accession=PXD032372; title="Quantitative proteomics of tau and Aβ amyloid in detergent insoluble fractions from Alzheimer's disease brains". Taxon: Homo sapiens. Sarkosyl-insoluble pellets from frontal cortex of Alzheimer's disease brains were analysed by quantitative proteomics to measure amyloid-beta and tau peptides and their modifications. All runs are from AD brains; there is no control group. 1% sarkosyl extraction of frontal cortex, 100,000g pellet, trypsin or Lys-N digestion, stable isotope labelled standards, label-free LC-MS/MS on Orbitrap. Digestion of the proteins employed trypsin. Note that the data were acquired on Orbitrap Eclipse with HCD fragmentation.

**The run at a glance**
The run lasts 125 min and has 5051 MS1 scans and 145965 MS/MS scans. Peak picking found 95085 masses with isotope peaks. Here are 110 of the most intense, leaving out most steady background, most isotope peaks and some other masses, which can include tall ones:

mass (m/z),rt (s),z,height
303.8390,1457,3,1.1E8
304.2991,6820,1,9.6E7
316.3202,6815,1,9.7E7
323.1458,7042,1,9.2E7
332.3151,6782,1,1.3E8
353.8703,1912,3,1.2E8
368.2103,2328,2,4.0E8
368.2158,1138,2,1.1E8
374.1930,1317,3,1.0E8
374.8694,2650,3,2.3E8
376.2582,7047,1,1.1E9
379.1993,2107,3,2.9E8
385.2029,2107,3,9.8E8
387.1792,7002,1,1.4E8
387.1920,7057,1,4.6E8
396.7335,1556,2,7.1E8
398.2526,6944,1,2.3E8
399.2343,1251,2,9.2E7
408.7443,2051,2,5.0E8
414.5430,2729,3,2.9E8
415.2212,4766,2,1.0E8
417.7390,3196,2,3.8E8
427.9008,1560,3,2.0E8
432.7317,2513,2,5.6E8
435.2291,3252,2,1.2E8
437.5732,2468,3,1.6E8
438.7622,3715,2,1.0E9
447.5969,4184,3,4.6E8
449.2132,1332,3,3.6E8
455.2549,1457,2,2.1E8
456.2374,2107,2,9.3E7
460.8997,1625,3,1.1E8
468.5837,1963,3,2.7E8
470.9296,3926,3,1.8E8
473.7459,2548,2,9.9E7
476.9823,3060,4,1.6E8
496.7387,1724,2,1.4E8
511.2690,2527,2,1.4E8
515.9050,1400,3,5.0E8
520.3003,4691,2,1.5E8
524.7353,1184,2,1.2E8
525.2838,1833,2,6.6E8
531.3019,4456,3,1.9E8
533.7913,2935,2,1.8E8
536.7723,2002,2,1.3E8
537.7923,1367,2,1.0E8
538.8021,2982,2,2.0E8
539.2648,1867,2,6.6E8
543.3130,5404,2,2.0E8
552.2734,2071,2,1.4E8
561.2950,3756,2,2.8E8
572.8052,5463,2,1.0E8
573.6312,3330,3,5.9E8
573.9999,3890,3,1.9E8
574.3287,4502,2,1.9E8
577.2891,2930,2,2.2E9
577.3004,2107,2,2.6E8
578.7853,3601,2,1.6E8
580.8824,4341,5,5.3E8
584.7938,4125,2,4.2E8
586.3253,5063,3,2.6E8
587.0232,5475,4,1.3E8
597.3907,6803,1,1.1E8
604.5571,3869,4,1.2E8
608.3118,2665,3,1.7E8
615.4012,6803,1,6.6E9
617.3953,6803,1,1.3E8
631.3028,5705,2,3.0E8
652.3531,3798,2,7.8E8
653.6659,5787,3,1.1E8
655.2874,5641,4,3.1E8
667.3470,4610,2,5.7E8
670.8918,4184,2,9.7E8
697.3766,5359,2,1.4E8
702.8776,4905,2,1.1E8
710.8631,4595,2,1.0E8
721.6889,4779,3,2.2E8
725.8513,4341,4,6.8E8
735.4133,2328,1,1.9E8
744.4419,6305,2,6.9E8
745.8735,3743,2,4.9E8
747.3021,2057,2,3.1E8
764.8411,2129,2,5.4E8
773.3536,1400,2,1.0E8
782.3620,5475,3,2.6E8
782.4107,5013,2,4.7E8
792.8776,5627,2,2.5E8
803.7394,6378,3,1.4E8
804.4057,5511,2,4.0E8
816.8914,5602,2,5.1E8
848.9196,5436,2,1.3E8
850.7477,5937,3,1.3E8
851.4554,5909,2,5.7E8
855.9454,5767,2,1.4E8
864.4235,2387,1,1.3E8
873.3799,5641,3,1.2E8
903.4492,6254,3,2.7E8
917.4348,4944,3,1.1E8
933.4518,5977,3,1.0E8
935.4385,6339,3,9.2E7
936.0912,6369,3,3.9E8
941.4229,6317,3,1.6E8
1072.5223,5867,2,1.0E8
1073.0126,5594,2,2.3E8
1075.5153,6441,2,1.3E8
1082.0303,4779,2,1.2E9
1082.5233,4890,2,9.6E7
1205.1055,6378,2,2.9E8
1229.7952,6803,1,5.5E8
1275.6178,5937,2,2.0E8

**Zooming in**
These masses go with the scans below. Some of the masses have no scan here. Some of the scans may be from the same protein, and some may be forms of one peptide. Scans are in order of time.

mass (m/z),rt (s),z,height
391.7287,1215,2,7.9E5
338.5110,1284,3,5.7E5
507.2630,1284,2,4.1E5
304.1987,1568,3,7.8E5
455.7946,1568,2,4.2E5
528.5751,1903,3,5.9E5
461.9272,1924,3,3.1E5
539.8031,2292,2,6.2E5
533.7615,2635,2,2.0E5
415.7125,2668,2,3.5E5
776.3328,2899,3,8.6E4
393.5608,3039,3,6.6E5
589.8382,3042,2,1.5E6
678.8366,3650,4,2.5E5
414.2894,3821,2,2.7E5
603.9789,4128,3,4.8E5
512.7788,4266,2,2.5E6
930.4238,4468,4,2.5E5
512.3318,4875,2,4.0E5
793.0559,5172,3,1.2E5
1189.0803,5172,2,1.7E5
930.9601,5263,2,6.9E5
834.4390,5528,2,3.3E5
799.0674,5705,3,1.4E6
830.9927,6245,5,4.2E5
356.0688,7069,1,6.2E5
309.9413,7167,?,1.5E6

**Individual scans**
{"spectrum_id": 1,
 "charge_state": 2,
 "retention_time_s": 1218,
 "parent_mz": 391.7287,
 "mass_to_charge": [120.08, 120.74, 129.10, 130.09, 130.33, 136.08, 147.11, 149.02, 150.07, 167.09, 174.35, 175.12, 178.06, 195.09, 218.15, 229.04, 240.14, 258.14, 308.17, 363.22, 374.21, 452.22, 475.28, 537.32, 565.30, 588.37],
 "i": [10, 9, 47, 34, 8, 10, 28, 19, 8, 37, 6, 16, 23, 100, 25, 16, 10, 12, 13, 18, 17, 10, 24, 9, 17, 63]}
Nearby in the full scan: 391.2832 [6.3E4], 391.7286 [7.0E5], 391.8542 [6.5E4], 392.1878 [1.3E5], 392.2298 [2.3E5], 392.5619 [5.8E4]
Marked peaks: 147.11 is y1 +K; 218.15 is y2 +A; 475.28 is y5 +SGL; 588.37 is y6 +L; 363.22 is y7^2+ +H; 195.09 is b2 +GH; 308.17 is b3 +L; 452.22 is b5 +SG; 565.30 is b6 +L; 129.10 is y1-H2O; 130.09 is y1-NH3; 167.09 is a2; 537.32 is a6; 240.14 is int(LSG-H2O); 258.14 is int(LSG)
Possible sequences:
* GHLSGLAK: 0.99
Source protein: Plectin (PLEC, Q15149)

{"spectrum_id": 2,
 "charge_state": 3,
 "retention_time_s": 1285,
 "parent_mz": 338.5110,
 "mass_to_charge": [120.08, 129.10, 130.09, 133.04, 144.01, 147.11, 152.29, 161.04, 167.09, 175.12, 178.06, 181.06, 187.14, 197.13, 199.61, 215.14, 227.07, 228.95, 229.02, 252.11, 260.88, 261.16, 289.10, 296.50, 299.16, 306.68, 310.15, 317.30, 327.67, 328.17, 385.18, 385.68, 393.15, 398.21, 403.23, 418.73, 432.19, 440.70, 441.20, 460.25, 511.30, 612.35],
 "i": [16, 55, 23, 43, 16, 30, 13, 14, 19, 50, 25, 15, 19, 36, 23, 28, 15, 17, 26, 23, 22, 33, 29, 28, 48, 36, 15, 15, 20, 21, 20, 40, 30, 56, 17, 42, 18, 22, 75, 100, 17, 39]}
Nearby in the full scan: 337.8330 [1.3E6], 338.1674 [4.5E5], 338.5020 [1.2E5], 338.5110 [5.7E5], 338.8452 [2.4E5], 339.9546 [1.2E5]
Marked peaks: 147.11 is y1 +K; 261.16 is y2 +N; 398.21 is y3 +H; 199.61 is y3^2+; 511.30 is y4 +L; 612.35 is y5 +T; 306.68 is y5^2+; 289.10 is b2 +C(+57.02)Q; 129.10 is y1-H2O; 130.09 is y1-NH3; 418.73 is y7-NH3^2+; 133.04 is a1
Possible sequences:
* C(+57.02)QITLHNK: 0.99
Source protein: Diacylglycerol kinase beta (DGKB, Q9Y6T7)

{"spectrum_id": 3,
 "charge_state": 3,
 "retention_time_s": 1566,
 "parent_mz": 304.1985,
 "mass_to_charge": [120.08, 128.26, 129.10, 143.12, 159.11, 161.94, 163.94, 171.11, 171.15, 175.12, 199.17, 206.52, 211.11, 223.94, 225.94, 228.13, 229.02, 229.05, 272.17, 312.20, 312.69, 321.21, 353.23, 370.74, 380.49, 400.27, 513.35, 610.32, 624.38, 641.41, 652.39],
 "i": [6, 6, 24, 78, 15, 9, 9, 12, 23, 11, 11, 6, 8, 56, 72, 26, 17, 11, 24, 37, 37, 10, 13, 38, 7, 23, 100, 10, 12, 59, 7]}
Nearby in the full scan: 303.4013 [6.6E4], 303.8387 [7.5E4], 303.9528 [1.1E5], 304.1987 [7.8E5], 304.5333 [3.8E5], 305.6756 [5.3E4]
Marked peaks: 175.12 is y1 +R; 272.17 is y2 +P; 400.27 is y3 +K; 513.35 is y4 +L; 641.41 is y5 +Q; 321.21 is y5^2+; 370.74 is y6^2+ +V; 171.11 is b2 +AV; 624.38 is y5-NH3; 312.69 is y5-NH3^2+; 143.12 is a2; 228.13 is int(VQ)
Possible sequences:
* AVVQLKPR: 0.99
Source protein: Plectin (PLEC, Q15149)

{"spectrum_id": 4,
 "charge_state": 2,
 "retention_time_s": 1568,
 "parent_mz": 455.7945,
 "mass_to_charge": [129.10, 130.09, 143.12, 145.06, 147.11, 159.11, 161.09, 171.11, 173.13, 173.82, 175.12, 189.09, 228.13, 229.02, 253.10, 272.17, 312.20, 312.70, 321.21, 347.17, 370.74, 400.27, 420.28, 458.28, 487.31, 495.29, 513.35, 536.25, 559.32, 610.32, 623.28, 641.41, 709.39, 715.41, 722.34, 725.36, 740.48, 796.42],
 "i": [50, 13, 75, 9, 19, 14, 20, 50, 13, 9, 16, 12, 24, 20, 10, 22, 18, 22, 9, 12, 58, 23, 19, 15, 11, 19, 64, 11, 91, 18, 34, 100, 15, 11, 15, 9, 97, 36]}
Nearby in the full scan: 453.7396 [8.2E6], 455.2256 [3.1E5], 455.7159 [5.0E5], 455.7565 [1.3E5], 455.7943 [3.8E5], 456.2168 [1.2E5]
Same neutral mass as scan 3, in a different charge state and at about the same time. The peaks in common include that scan's b2, y1, y2, y3, y4, y5, y5^2+ and y6^2+.
Marked peaks: 175.12 is y1 +R; 272.17 is y2 +P; 400.27 is y3 +K; 513.35 is y4 +L; 641.41 is y5 +Q; 321.21 is y5^2+; 740.48 is y6 +V; 370.74 is y6^2+; 420.28 is y7^2+ +V; 171.11 is b2 +AV; 312.70 is y5-NH3^2+; 143.12 is a2; 228.13 is int(VQ)
Possible sequences:
* AVVQLKPR: 0.99
Source protein: Plectin (PLEC, Q15149)
Probably co-isolated: LSVDYGKK/2 at m/z 455.26, with 147.11 is y1; 495.29 is y4; 610.32 is y5; 709.39 is y6; 796.42 is y7

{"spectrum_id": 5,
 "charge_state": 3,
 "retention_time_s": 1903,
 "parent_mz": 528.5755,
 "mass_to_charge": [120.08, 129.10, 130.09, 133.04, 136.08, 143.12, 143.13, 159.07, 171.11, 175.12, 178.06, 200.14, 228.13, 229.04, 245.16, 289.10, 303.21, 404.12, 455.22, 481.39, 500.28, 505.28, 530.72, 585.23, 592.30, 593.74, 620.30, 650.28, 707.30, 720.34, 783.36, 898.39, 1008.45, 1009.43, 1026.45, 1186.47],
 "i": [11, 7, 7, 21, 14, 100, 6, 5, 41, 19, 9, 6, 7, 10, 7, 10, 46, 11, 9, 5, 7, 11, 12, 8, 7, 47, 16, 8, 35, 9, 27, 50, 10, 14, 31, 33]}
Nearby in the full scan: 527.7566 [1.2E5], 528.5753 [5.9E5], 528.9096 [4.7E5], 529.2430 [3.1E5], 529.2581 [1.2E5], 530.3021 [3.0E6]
Marked peaks: 175.12 is y1 +R; 303.21 is y2 +K; 505.28 is y4 +SD; 620.30 is y5 +D; 783.36 is y6 +Y; 898.39 is y7 +D; 1026.45 is y8 +Q; 1186.47 is y9 +C(+57.02); 593.74 is y9^2+; 650.28 is y10^2+ +I; 707.30 is y12^2+ +GG; 171.11 is b2 +AV; 228.13 is b3 +G; 1008.45 is y8-H2O; 1009.43 is y8-NH3; 585.23 is y9-NH3^2+; 143.12 is a2; 200.14 is a3; 289.10 is int(C(+57.02)Q); 404.12 is int(C(+57.02)QD); 133.04 is immonium C(cam); 136.08 is immonium Y
Possible sequences:
* AVGGIC(+57.02)QDYDSDKR: 0.99
Source protein: Copine-6 (CPNE6, O95741)

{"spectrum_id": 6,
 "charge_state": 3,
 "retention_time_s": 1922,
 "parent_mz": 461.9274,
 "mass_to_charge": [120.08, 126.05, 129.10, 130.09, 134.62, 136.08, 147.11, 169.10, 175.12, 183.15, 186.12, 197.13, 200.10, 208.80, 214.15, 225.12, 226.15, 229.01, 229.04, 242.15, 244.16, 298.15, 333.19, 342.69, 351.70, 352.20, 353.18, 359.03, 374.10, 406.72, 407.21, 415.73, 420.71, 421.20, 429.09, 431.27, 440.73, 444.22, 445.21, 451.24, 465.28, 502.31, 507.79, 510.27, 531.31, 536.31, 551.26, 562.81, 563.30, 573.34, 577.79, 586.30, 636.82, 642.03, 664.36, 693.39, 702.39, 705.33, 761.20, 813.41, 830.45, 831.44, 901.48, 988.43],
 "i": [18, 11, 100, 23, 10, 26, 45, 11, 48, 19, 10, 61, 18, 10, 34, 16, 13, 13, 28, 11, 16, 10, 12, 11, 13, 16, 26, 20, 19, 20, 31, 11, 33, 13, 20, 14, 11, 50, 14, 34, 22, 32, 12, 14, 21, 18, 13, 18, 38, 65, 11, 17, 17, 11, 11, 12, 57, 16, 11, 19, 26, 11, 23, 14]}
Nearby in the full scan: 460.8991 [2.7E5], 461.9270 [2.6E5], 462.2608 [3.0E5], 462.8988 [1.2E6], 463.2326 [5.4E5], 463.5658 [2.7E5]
Marked peaks: 175.12 is y1 +R; 431.27 is y3 +QK; 502.31 is y4 +A; 573.34 is y5 +A; 702.39 is y6 +E; 351.70 is y6^2+; 830.45 is y7 +Q; 415.73 is y7^2+; 901.48 is y8 +A; 451.24 is y8^2+; 507.79 is y9^2+ +L; 242.15 is b2 +QL; 342.69 is y6-H2O^2+; 813.41 is y7-NH3; 406.72 is y7-H2O^2+; 407.21 is y7-NH3^2+; 562.81 is y10-H2O^2+; 563.30 is y10-NH3^2+; 225.12 is b2-NH3; 352.20 is b3-H2O; 353.18 is b3-NH3; 465.28 is b4-H2O; 536.31 is b5-H2O; 214.15 is a2; 200.10 is int(AQ)
Possible sequences:
* QLQLAQEAAQKR: 0.99
Source protein: Plectin (PLEC, Q15149)

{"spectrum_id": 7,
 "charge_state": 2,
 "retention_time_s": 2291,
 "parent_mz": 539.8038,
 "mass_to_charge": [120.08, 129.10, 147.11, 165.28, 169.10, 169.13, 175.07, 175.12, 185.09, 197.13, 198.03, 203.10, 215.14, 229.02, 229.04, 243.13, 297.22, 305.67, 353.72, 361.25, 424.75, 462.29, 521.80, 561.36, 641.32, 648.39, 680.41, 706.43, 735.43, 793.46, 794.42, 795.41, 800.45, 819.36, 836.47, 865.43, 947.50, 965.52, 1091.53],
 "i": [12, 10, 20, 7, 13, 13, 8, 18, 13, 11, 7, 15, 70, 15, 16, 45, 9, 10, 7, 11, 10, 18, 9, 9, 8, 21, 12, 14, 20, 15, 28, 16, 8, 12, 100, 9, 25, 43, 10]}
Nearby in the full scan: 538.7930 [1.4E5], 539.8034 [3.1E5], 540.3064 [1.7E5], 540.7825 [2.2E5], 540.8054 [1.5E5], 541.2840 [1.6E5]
Marked peaks: 147.11 is y1 +K; 361.25 is y3 +TI; 462.29 is y4 +T; 561.36 is y5 +V; 648.39 is y6 +S; 735.43 is y7 +S; 836.47 is y8 +T; 965.52 is y9 +E; 243.13 is b2 +IE; 129.10 is y1-H2O; 947.50 is y9-H2O; 215.14 is a2; 175.07 is int(SS); 185.09 is int(TT-H2O); 203.10 is int(TT)
Possible sequences:
* IETSSVTTIK: 0.99
Source protein: Rab effector MyRIP (MYRIP, Q8NFW9)

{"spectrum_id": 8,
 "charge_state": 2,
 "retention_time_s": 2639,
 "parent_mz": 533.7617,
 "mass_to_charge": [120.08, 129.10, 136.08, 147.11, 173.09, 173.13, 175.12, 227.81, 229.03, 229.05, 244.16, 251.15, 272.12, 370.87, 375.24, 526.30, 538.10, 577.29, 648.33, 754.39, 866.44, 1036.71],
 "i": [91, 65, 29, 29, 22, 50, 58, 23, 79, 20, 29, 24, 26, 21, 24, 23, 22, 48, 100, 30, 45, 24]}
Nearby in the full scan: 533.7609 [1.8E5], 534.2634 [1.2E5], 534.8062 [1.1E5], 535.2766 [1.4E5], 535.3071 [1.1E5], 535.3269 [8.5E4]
Marked peaks: 175.12 is y1 +R; 375.24 is y3 +SL; 577.29 is y5 +SD; 648.33 is y6 +A; 866.44 is y8 +AF; 272.12 is b3 +EAA; 173.09 is a2; 120.08 is immonium F
Possible sequences:
* EAAFASDSLR: 0.99
Source protein: Potassium voltage-gated channel subfamily KQT member 5 (KCNQ5, Q9NR82)

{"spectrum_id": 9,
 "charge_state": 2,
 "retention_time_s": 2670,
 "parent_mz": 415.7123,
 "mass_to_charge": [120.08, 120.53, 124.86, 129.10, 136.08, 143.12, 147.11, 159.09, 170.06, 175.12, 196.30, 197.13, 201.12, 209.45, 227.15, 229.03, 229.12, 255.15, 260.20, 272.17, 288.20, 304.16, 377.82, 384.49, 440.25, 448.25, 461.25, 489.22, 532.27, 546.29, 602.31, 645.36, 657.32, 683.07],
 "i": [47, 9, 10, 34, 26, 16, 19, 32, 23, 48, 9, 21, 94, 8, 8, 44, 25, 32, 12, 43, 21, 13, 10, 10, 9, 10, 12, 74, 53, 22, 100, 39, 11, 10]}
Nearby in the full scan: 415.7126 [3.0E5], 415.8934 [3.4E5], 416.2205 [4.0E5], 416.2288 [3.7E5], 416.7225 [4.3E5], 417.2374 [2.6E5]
Marked peaks: 175.12 is y1 +R; 272.17 is y2 +P; 489.22 is y4 +GC(+57.02); 602.31 is y5 +L; 229.12 is b2 +DL; 255.15 is y2-NH3; 201.12 is a2
Possible sequences:
* DLLGC(+57.02)PR: 0.90
Source protein: LON peptidase N-terminal domain and RING finger protein 2 (LONRF2, Q1L5Z9)

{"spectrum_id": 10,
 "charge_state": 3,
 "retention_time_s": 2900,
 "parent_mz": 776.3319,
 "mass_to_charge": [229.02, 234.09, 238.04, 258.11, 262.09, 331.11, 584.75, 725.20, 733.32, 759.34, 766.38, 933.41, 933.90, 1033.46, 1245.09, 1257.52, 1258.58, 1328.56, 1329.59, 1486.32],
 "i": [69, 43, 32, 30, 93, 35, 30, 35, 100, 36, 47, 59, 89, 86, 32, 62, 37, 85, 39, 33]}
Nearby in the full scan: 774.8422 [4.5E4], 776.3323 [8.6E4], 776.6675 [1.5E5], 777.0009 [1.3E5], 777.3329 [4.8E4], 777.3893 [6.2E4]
Marked peaks: 766.38 is y7; 1257.52 is y12; 1328.56 is y13 +A; 733.32 is y14^2+ +H; 933.41 is y18^2+; 1033.46 is y20^2+ +SL; 262.09 is b2 +TC(+57.02); 331.11 is b3-H2O; 234.09 is a2
Possible sequences:
* TC(+57.02)SLGEDVHASDSSDSAFQSAR: 0.90
Source protein: Prickle-like protein 1 (PRICKLE1, Q96MT3)

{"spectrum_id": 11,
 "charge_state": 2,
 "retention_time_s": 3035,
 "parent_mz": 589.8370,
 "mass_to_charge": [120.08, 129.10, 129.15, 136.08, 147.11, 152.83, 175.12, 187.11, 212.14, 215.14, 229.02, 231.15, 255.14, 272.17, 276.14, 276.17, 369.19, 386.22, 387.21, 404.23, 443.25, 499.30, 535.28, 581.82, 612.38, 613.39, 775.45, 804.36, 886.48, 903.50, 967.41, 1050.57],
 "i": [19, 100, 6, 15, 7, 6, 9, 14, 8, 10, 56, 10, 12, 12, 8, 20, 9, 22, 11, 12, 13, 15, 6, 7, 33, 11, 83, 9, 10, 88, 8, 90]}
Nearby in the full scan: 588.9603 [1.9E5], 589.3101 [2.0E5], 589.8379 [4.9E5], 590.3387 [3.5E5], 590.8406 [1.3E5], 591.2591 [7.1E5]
Marked peaks: 175.12 is y1 +R; 272.17 is y2 +P; 386.22 is y3 +N; 499.30 is y4 +L; 612.38 is y5 +L; 775.45 is y6 +Y; 903.50 is y7 +Q; 1050.57 is y8 +F; 276.17 is b2 +KF; 404.23 is b3 +Q; 255.14 is y2-NH3; 369.19 is y3-NH3; 886.48 is y7-NH3; 276.14 is int(FQ); 120.08 is immonium F; 136.08 is immonium Y
Possible sequences:
* KFQYLLNPR: 0.70
* KFQYILNPR: 0.25
Source protein: Diacylglycerol kinase beta (DGKB, Q9Y6T7) (or a close relative)

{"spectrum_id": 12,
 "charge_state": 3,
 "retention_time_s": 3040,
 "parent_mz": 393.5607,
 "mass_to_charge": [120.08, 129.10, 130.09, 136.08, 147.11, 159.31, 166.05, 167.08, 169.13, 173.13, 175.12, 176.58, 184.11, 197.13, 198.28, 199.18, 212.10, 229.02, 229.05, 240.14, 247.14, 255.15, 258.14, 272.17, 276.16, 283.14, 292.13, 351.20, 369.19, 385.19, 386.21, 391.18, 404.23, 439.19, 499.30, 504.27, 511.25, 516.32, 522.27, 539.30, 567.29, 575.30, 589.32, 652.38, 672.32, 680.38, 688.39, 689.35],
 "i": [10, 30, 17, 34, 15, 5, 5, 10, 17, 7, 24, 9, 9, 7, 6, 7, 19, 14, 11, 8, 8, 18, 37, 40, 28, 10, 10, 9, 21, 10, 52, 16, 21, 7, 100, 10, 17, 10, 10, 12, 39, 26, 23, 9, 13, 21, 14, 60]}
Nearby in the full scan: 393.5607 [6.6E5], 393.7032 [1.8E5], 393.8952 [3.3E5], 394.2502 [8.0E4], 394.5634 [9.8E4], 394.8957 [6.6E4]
Marked peaks: 175.12 is y1 +R; 272.17 is y2 +P; 386.21 is y3 +N; 499.30 is y4 +L; 404.23 is b3 +KFQ; 567.29 is b4 +Y; 680.38 is b5 +L; 255.15 is y2-NH3; 369.19 is y3-NH3; 539.30 is a4; 652.38 is a5; 184.11 is int(NP-CO); 212.10 is int(NP); 292.13 is int(QY); 120.08 is immonium F; 136.08 is immonium Y
Possible sequences:
* KFQYLLNPR: 0.70
* KFQYILNPR: 0.25
Source protein: Diacylglycerol kinase beta (DGKB, Q9Y6T7) (or a close relative)

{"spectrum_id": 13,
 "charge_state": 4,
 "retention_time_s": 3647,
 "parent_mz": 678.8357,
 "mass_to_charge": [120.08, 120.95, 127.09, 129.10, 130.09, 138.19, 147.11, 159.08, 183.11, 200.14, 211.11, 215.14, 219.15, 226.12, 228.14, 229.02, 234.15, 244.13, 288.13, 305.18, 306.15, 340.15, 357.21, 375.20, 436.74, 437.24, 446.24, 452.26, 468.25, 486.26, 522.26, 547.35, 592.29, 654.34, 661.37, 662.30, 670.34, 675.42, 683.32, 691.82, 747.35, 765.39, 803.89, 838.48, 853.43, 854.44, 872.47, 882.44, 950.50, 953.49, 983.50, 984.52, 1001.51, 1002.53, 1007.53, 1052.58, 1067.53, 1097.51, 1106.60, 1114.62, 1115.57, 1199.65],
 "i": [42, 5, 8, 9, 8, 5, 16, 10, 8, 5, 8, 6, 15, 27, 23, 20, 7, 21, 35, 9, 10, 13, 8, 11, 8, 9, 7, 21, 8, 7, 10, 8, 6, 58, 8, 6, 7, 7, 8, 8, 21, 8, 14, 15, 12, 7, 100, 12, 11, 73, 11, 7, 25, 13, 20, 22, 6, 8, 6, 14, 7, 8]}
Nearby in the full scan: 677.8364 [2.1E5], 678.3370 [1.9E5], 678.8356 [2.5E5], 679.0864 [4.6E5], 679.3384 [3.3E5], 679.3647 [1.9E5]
Marked peaks: 147.11 is y1 +K; 654.34 is y5; 853.43 is y7 +AQ; 950.50 is y8 +P; 1007.53 is y9 +G; 1106.60 is y10 +V; 211.11 is b2 +(-17.03)-QV; 340.15 is b3 +E; 683.32 is b12^2+; 747.35 is b13^2+ +Q; 803.89 is b14^2+ +L; 129.10 is y1-H2O; 130.09 is y1-NH3; 765.39 is y6-NH3; 522.26 is b5-H2O; 183.11 is a2
Possible sequences:
* (-17.03)-QVEVTVHKGDEC(+57.02)QLVGPAQPSHWK: 0.90
Source protein: Plectin (PLEC, Q15149)
Probably co-isolated: GTFVDYQTTVVK/2 at m/z 679.35, with 159.08 is b2; 306.15 is b3; 547.35 is y5; 838.48 is y7; 1052.58 is y9

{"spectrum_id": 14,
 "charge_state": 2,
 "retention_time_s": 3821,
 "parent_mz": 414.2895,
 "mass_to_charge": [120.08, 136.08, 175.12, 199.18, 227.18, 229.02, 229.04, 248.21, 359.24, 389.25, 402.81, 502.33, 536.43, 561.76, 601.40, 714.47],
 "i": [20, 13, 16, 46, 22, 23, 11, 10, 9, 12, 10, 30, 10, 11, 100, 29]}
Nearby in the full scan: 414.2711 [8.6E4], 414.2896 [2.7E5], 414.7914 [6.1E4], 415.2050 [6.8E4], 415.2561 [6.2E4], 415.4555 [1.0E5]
Marked peaks: 175.12 is y1 +R; 389.25 is y3 +IT; 502.33 is y4 +I; 227.18 is b2 +IL; 199.18 is a2
Possible sequences:
* ILVIITR: 0.99
Source protein: LON peptidase N-terminal domain and RING finger protein 2 (LONRF2, Q1L5Z9)

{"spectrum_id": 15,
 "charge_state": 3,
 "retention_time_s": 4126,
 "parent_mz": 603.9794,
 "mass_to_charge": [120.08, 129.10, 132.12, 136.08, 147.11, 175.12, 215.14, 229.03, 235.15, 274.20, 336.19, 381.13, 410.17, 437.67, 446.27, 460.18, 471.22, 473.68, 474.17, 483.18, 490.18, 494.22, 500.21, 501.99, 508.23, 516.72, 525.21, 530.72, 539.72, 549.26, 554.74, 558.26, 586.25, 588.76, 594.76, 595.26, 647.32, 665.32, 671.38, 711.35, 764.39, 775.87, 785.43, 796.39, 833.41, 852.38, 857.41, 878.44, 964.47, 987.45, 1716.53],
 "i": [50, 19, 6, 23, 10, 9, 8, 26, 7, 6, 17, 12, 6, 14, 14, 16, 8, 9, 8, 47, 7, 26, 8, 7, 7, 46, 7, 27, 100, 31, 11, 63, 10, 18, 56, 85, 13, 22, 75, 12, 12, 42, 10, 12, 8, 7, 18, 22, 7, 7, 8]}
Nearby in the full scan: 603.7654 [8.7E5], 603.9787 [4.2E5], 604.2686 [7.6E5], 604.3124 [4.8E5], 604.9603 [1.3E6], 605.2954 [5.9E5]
Marked peaks: 175.12 is y1 +R; 446.27 is y4 +LAS; 671.38 is y6 +PQ; 336.19 is y6^2+; 785.43 is y7 +N; 665.32 is b6; 764.39 is b7 +V; 878.44 is b8 +N; 647.32 is b6-H2O; 120.08 is immonium F
Possible sequences:
* LHGELDVNFNPQLASR: 0.90
Source protein: Rab effector MyRIP (MYRIP, Q8NFW9)

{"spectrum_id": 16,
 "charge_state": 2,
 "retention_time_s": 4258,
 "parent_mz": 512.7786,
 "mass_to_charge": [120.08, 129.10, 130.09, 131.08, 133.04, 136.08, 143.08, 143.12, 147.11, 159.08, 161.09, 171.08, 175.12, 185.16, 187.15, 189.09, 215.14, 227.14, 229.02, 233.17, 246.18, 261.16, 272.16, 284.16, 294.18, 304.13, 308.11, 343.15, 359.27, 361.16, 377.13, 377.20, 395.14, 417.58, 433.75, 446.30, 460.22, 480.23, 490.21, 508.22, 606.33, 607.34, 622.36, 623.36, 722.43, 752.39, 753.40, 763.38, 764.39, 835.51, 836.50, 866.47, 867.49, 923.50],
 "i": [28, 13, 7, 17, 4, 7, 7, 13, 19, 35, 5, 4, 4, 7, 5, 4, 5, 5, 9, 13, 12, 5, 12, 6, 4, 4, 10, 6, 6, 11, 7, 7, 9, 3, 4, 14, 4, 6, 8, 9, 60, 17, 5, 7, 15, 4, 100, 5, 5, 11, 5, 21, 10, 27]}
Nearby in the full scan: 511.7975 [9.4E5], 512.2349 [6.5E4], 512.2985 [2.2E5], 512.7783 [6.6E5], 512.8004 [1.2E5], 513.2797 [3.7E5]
Marked peaks: 147.11 is y1 +K; 246.18 is y2 +V; 359.27 is y3 +L; 446.30 is y4 +S; 606.33 is y5 +C(+57.02); 753.40 is y6 +F; 377.20 is y6^2+; 866.47 is y7 +L; 433.75 is y7^2+; 923.50 is y8 +G; 159.08 is b2 +TG; 272.16 is b3 +L; 129.10 is y1-H2O; 130.09 is y1-NH3; 215.14 is y4-NH3^2+; 131.08 is a2; 233.17 is int(LF-CO); 261.16 is int(LF); 308.11 is int(FC(+57.02)); 343.15 is int(C(+57.02)SL-H2O); 361.16 is int(C(+57.02)SL); 377.13 is int(FC(+57.02)S-H2O); 395.14 is int(FC(+57.02)S); 460.22 is int(C(+57.02)SLV); 508.22 is int(LFC(+57.02)S); 120.08 is immonium F; 133.04 is immonium C(cam)
Possible sequences:
* TGLFC(+57.02)SLVK: 0.99
Source protein: Diacylglycerol kinase beta (DGKB, Q9Y6T7)

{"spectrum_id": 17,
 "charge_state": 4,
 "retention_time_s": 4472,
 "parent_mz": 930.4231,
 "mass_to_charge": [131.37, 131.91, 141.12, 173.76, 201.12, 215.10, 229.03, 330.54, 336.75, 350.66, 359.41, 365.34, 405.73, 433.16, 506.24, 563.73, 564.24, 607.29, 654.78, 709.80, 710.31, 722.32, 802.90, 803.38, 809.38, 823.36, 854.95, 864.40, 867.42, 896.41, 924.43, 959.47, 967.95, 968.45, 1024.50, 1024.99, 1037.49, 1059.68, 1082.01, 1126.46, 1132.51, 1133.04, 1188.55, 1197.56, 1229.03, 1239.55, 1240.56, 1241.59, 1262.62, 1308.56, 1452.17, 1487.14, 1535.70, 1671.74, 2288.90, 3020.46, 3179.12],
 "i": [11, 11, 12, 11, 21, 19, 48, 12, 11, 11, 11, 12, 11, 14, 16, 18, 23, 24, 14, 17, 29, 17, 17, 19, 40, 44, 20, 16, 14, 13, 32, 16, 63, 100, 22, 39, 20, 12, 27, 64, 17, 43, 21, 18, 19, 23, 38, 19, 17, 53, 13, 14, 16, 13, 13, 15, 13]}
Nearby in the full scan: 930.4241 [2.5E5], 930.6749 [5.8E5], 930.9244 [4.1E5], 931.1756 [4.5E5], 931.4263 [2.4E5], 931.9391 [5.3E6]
Marked peaks: 506.24 is y4; 607.29 is y5 +T; 722.32 is y6 +D; 823.36 is y7 +T; 1037.49 is y9 +TL; 1262.62 is y11 +PQ; 802.90 is y14^2+ +ARD; 867.42 is y15^2+ +E; 924.43 is y16^2+ +N; 967.95 is y17^2+ +S; 1024.50 is y18^2+ +I; 1082.01 is y19^2+ +D; 1132.51 is y20^2+ +T; 1240.56 is y22^2+ +SE; 710.31 is b6; 809.38 is b7 +V; 896.41 is b8 +S; 1126.46 is b10 +DD; 563.73 is b10^2+; 1239.55 is b11 +L; 1229.03 is b22^2+; 1188.55 is y21-NH3^2+; 564.24 is b5-H2O; 1308.56 is b12-H2O; 654.78 is b12-H2O^2+; 201.12 is a2; 968.45 is y17^2+ 13C
Possible sequences:
* DLDTHQVSDDLSETDISNEARDPQTLTDTTEEK: 0.99
Source protein: Rab effector MyRIP (MYRIP, Q8NFW9)

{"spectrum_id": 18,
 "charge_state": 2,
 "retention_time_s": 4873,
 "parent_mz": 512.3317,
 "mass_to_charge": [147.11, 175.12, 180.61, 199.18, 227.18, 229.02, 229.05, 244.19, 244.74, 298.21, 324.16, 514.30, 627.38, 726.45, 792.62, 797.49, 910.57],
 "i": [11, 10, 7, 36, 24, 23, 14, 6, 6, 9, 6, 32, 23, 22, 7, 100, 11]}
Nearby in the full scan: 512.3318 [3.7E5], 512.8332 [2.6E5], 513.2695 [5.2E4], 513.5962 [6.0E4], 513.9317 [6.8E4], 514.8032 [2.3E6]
Marked peaks: 175.12 is y1 +R; 514.30 is y4 +PLE; 627.38 is y5 +L; 726.45 is y6 +V; 797.49 is y7 +A; 910.57 is y8 +L; 227.18 is b2 +IL; 298.21 is b3 +A; 199.18 is a2
Possible sequences:
* ILAVLPLER: 0.99
Source protein: LON peptidase N-terminal domain and RING finger protein 2 (LONRF2, Q1L5Z9)

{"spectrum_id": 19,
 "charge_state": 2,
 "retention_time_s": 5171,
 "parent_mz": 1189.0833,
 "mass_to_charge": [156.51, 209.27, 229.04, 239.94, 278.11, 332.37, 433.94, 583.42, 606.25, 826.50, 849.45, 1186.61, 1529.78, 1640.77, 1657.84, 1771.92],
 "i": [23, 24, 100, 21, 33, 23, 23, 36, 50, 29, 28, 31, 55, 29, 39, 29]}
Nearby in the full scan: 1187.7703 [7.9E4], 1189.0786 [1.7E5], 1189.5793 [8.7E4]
Marked peaks: 583.42 is y5; 826.50 is y7 +NE; 1529.78 is y14; 1657.84 is y15 +Q; 278.11 is b2 +NY; 606.25 is b5 +EQA; 1640.77 is y15-NH3
Possible sequences:
* NYEQALQDASAAC(+57.02)QNEPLLIK selected as M+1: 0.90
Source protein: LON peptidase N-terminal domain and RING finger protein 2 (LONRF2, Q1L5Z9)

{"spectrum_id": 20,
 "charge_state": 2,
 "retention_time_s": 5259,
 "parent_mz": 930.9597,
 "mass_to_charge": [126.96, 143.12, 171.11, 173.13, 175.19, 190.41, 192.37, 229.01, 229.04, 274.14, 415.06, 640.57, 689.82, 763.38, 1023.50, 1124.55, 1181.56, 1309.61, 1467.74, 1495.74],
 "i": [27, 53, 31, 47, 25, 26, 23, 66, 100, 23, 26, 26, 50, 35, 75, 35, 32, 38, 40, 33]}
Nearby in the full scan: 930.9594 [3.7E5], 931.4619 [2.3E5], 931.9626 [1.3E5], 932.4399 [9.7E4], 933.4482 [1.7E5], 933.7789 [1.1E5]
Marked peaks: 171.11 is b2 +AV; 763.38 is b7; 1023.50 is b9 +PY; 1124.55 is b10 +T; 1181.56 is b11 +G; 1309.61 is b12 +Q; 1495.74 is b14 +SV; 689.82 is b13-H2O^2+; 143.12 is a2; 1467.74 is a14
Possible sequences:
* AVTGYRDPYTGQSVSLF: 0.90
Source protein: Plectin (PLEC, Q15149)

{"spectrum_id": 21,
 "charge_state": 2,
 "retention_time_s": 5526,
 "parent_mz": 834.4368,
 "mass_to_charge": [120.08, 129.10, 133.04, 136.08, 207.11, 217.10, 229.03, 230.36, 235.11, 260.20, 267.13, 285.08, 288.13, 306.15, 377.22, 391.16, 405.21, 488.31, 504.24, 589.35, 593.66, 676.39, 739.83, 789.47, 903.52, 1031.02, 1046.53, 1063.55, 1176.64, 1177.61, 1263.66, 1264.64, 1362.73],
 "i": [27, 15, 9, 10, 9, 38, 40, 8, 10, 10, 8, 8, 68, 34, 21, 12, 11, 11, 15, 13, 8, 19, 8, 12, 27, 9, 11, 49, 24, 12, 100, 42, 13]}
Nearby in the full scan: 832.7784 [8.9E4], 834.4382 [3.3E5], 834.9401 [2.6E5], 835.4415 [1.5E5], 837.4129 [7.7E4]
Marked peaks: 260.20 is y2 +LK; 488.31 is y4 +EV; 589.35 is y5 +T; 676.39 is y6 +S; 789.47 is y7 +I; 903.52 is y8 +N; 1063.55 is y9 +C(+57.02); 1176.64 is y10 +L; 1263.66 is y11 +S; 1362.73 is y12 +V; 235.11 is b2 +FS; 306.15 is b3 +A; 405.21 is b4 +V; 129.10 is y1-H2O; 1046.53 is y9-NH3; 217.10 is b2-H2O; 288.13 is b3-H2O; 207.11 is a2; 377.22 is a4; 120.08 is immonium F; 133.04 is immonium C(cam)
Possible sequences:
* FSAVSLC(+57.02)NISTEVLK: 0.99
Source protein: Rab effector MyRIP (MYRIP, Q8NFW9)

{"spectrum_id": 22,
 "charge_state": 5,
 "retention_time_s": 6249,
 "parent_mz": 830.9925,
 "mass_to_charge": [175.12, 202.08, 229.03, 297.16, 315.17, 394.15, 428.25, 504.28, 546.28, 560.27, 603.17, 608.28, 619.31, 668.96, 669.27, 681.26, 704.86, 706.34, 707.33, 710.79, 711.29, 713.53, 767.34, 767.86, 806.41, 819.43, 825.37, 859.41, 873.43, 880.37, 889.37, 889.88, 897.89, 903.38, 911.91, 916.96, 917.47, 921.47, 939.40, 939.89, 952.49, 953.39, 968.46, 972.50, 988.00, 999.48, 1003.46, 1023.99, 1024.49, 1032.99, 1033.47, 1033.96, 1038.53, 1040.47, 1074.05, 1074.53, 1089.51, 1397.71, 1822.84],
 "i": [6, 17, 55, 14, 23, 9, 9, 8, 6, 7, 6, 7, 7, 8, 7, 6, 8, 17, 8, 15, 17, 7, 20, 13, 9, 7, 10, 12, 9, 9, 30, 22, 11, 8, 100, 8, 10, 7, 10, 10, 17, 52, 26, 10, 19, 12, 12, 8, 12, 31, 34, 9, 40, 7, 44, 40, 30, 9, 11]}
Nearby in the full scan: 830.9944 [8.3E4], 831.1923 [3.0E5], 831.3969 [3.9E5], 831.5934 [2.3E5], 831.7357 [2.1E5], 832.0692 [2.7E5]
Marked peaks: 175.12 is y1 +R; 504.28 is y4 +IES; 619.31 is y5 +D; 706.34 is y6 +S; 819.43 is y7 +I; 1397.71 is y12; 916.96 is y16^2+; 952.49 is y17^2+ +A; 988.00 is y18^2+ +A; 1038.53 is y19^2+ +T; 1074.05 is y20^2+ +A; 873.43 is y24^3+; 394.15 is b3 +C(+39.99)IH; 710.79 is b13^2+; 767.34 is b14^2+ +L; 889.37 is b16^2+ +ED; 953.39 is b17^2+ +Q; 668.96 is b18^3+ +V; 880.37 is b16-H2O^2+; 315.17 is int(ATAA); 711.29 is b13^2+ 13C; 917.47 is y16^2+ 13C
Possible sequences:
* C(+39.99)IHSGTDETHLADLEDQVATAAAQVHHAELQISDIESR: 0.35
Source protein: Rab effector MyRIP (MYRIP, Q8NFW9), if the peptide is right

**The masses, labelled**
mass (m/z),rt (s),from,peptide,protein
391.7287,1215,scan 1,GHLSGLAK,PLEC
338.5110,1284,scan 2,C(+57.02)QITLHNK,DGKB
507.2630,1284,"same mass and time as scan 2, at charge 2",C(+57.02)QITLHNK,DGKB
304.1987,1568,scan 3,AVVQLKPR,PLEC
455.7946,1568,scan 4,AVVQLKPR,PLEC
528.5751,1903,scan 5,AVGGIC(+57.02)QDYDSDKR,CPNE6
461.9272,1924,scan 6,QLQLAQEAAQKR,PLEC
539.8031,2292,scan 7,IETSSVTTIK,MYRIP
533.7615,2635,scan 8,EAAFASDSLR,KCNQ5
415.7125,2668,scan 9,DLLGC(+57.02)PR,LONRF2
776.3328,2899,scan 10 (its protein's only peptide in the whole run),TC(+57.02)SLGEDVHASDSSDSAFQSAR,PRICKLE1 (rests on one peptide)
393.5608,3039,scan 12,KFQYLLNPR (I or L uncertain),DGKB (or a close relative)
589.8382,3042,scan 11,KFQYLLNPR (I or L uncertain),DGKB (or a close relative)
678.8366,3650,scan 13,(-17.03)-QVEVTVHKGDEC(+57.02)QLVGPAQPSHWK,PLEC
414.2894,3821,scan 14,ILVIITR,LONRF2
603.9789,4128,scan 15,LHGELDVNFNPQLASR,MYRIP
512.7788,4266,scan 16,TGLFC(+57.02)SLVK,DGKB
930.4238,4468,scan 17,DLDTHQVSDDLSETDISNEARDPQTLTDTTEEK,MYRIP
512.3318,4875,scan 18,ILAVLPLER,LONRF2
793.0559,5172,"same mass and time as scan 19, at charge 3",NYEQALQDASAAC(+57.02)QNEPLLIK selected as M+1,LONRF2
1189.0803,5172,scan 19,NYEQALQDASAAC(+57.02)QNEPLLIK selected as M+1,LONRF2
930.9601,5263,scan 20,AVTGYRDPYTGQSVSLF,PLEC
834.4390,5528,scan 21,FSAVSLC(+57.02)NISTEVLK,MYRIP
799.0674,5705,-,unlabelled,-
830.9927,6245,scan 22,C(+39.99)IHSGTDETHLADLEDQVATAAAQVHHAELQISDIESR (only a guess),"MYRIP, if the peptide is right"
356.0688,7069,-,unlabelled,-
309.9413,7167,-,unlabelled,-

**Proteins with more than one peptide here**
- Scans 1, 3, 4, 6, 13 and 20: 5 peptides of Plectin (PLEC, Q15149). These scans cover residues 916-923, 927-934, 954-977, 2172-2183 and 3238-3254 of its 4684 residues.
- Scans 2, 11, 12 and 16: 3 peptides of Diacylglycerol kinase beta (DGKB, Q9Y6T7). These scans cover residues 342-349, 458-466 and 788-796 of its 804 residues. 1 of the peptides could also come from a close relative.
- Scans 7, 15, 17 and 21: 4 peptides of Rab effector MyRIP (MYRIP, Q8NFW9). These scans cover residues 490-505, 550-582, 637-651 and 813-822 of its 859 residues. Scan 22 may belong here too.
- Scans 9, 14, 18 and 19: 4 peptides of LON peptidase N-terminal domain and RING finger protein 2 (LONRF2, Q1L5Z9). These scans cover residues 139-145, 246-266, 702-710 and 732-738 of its 754 residues.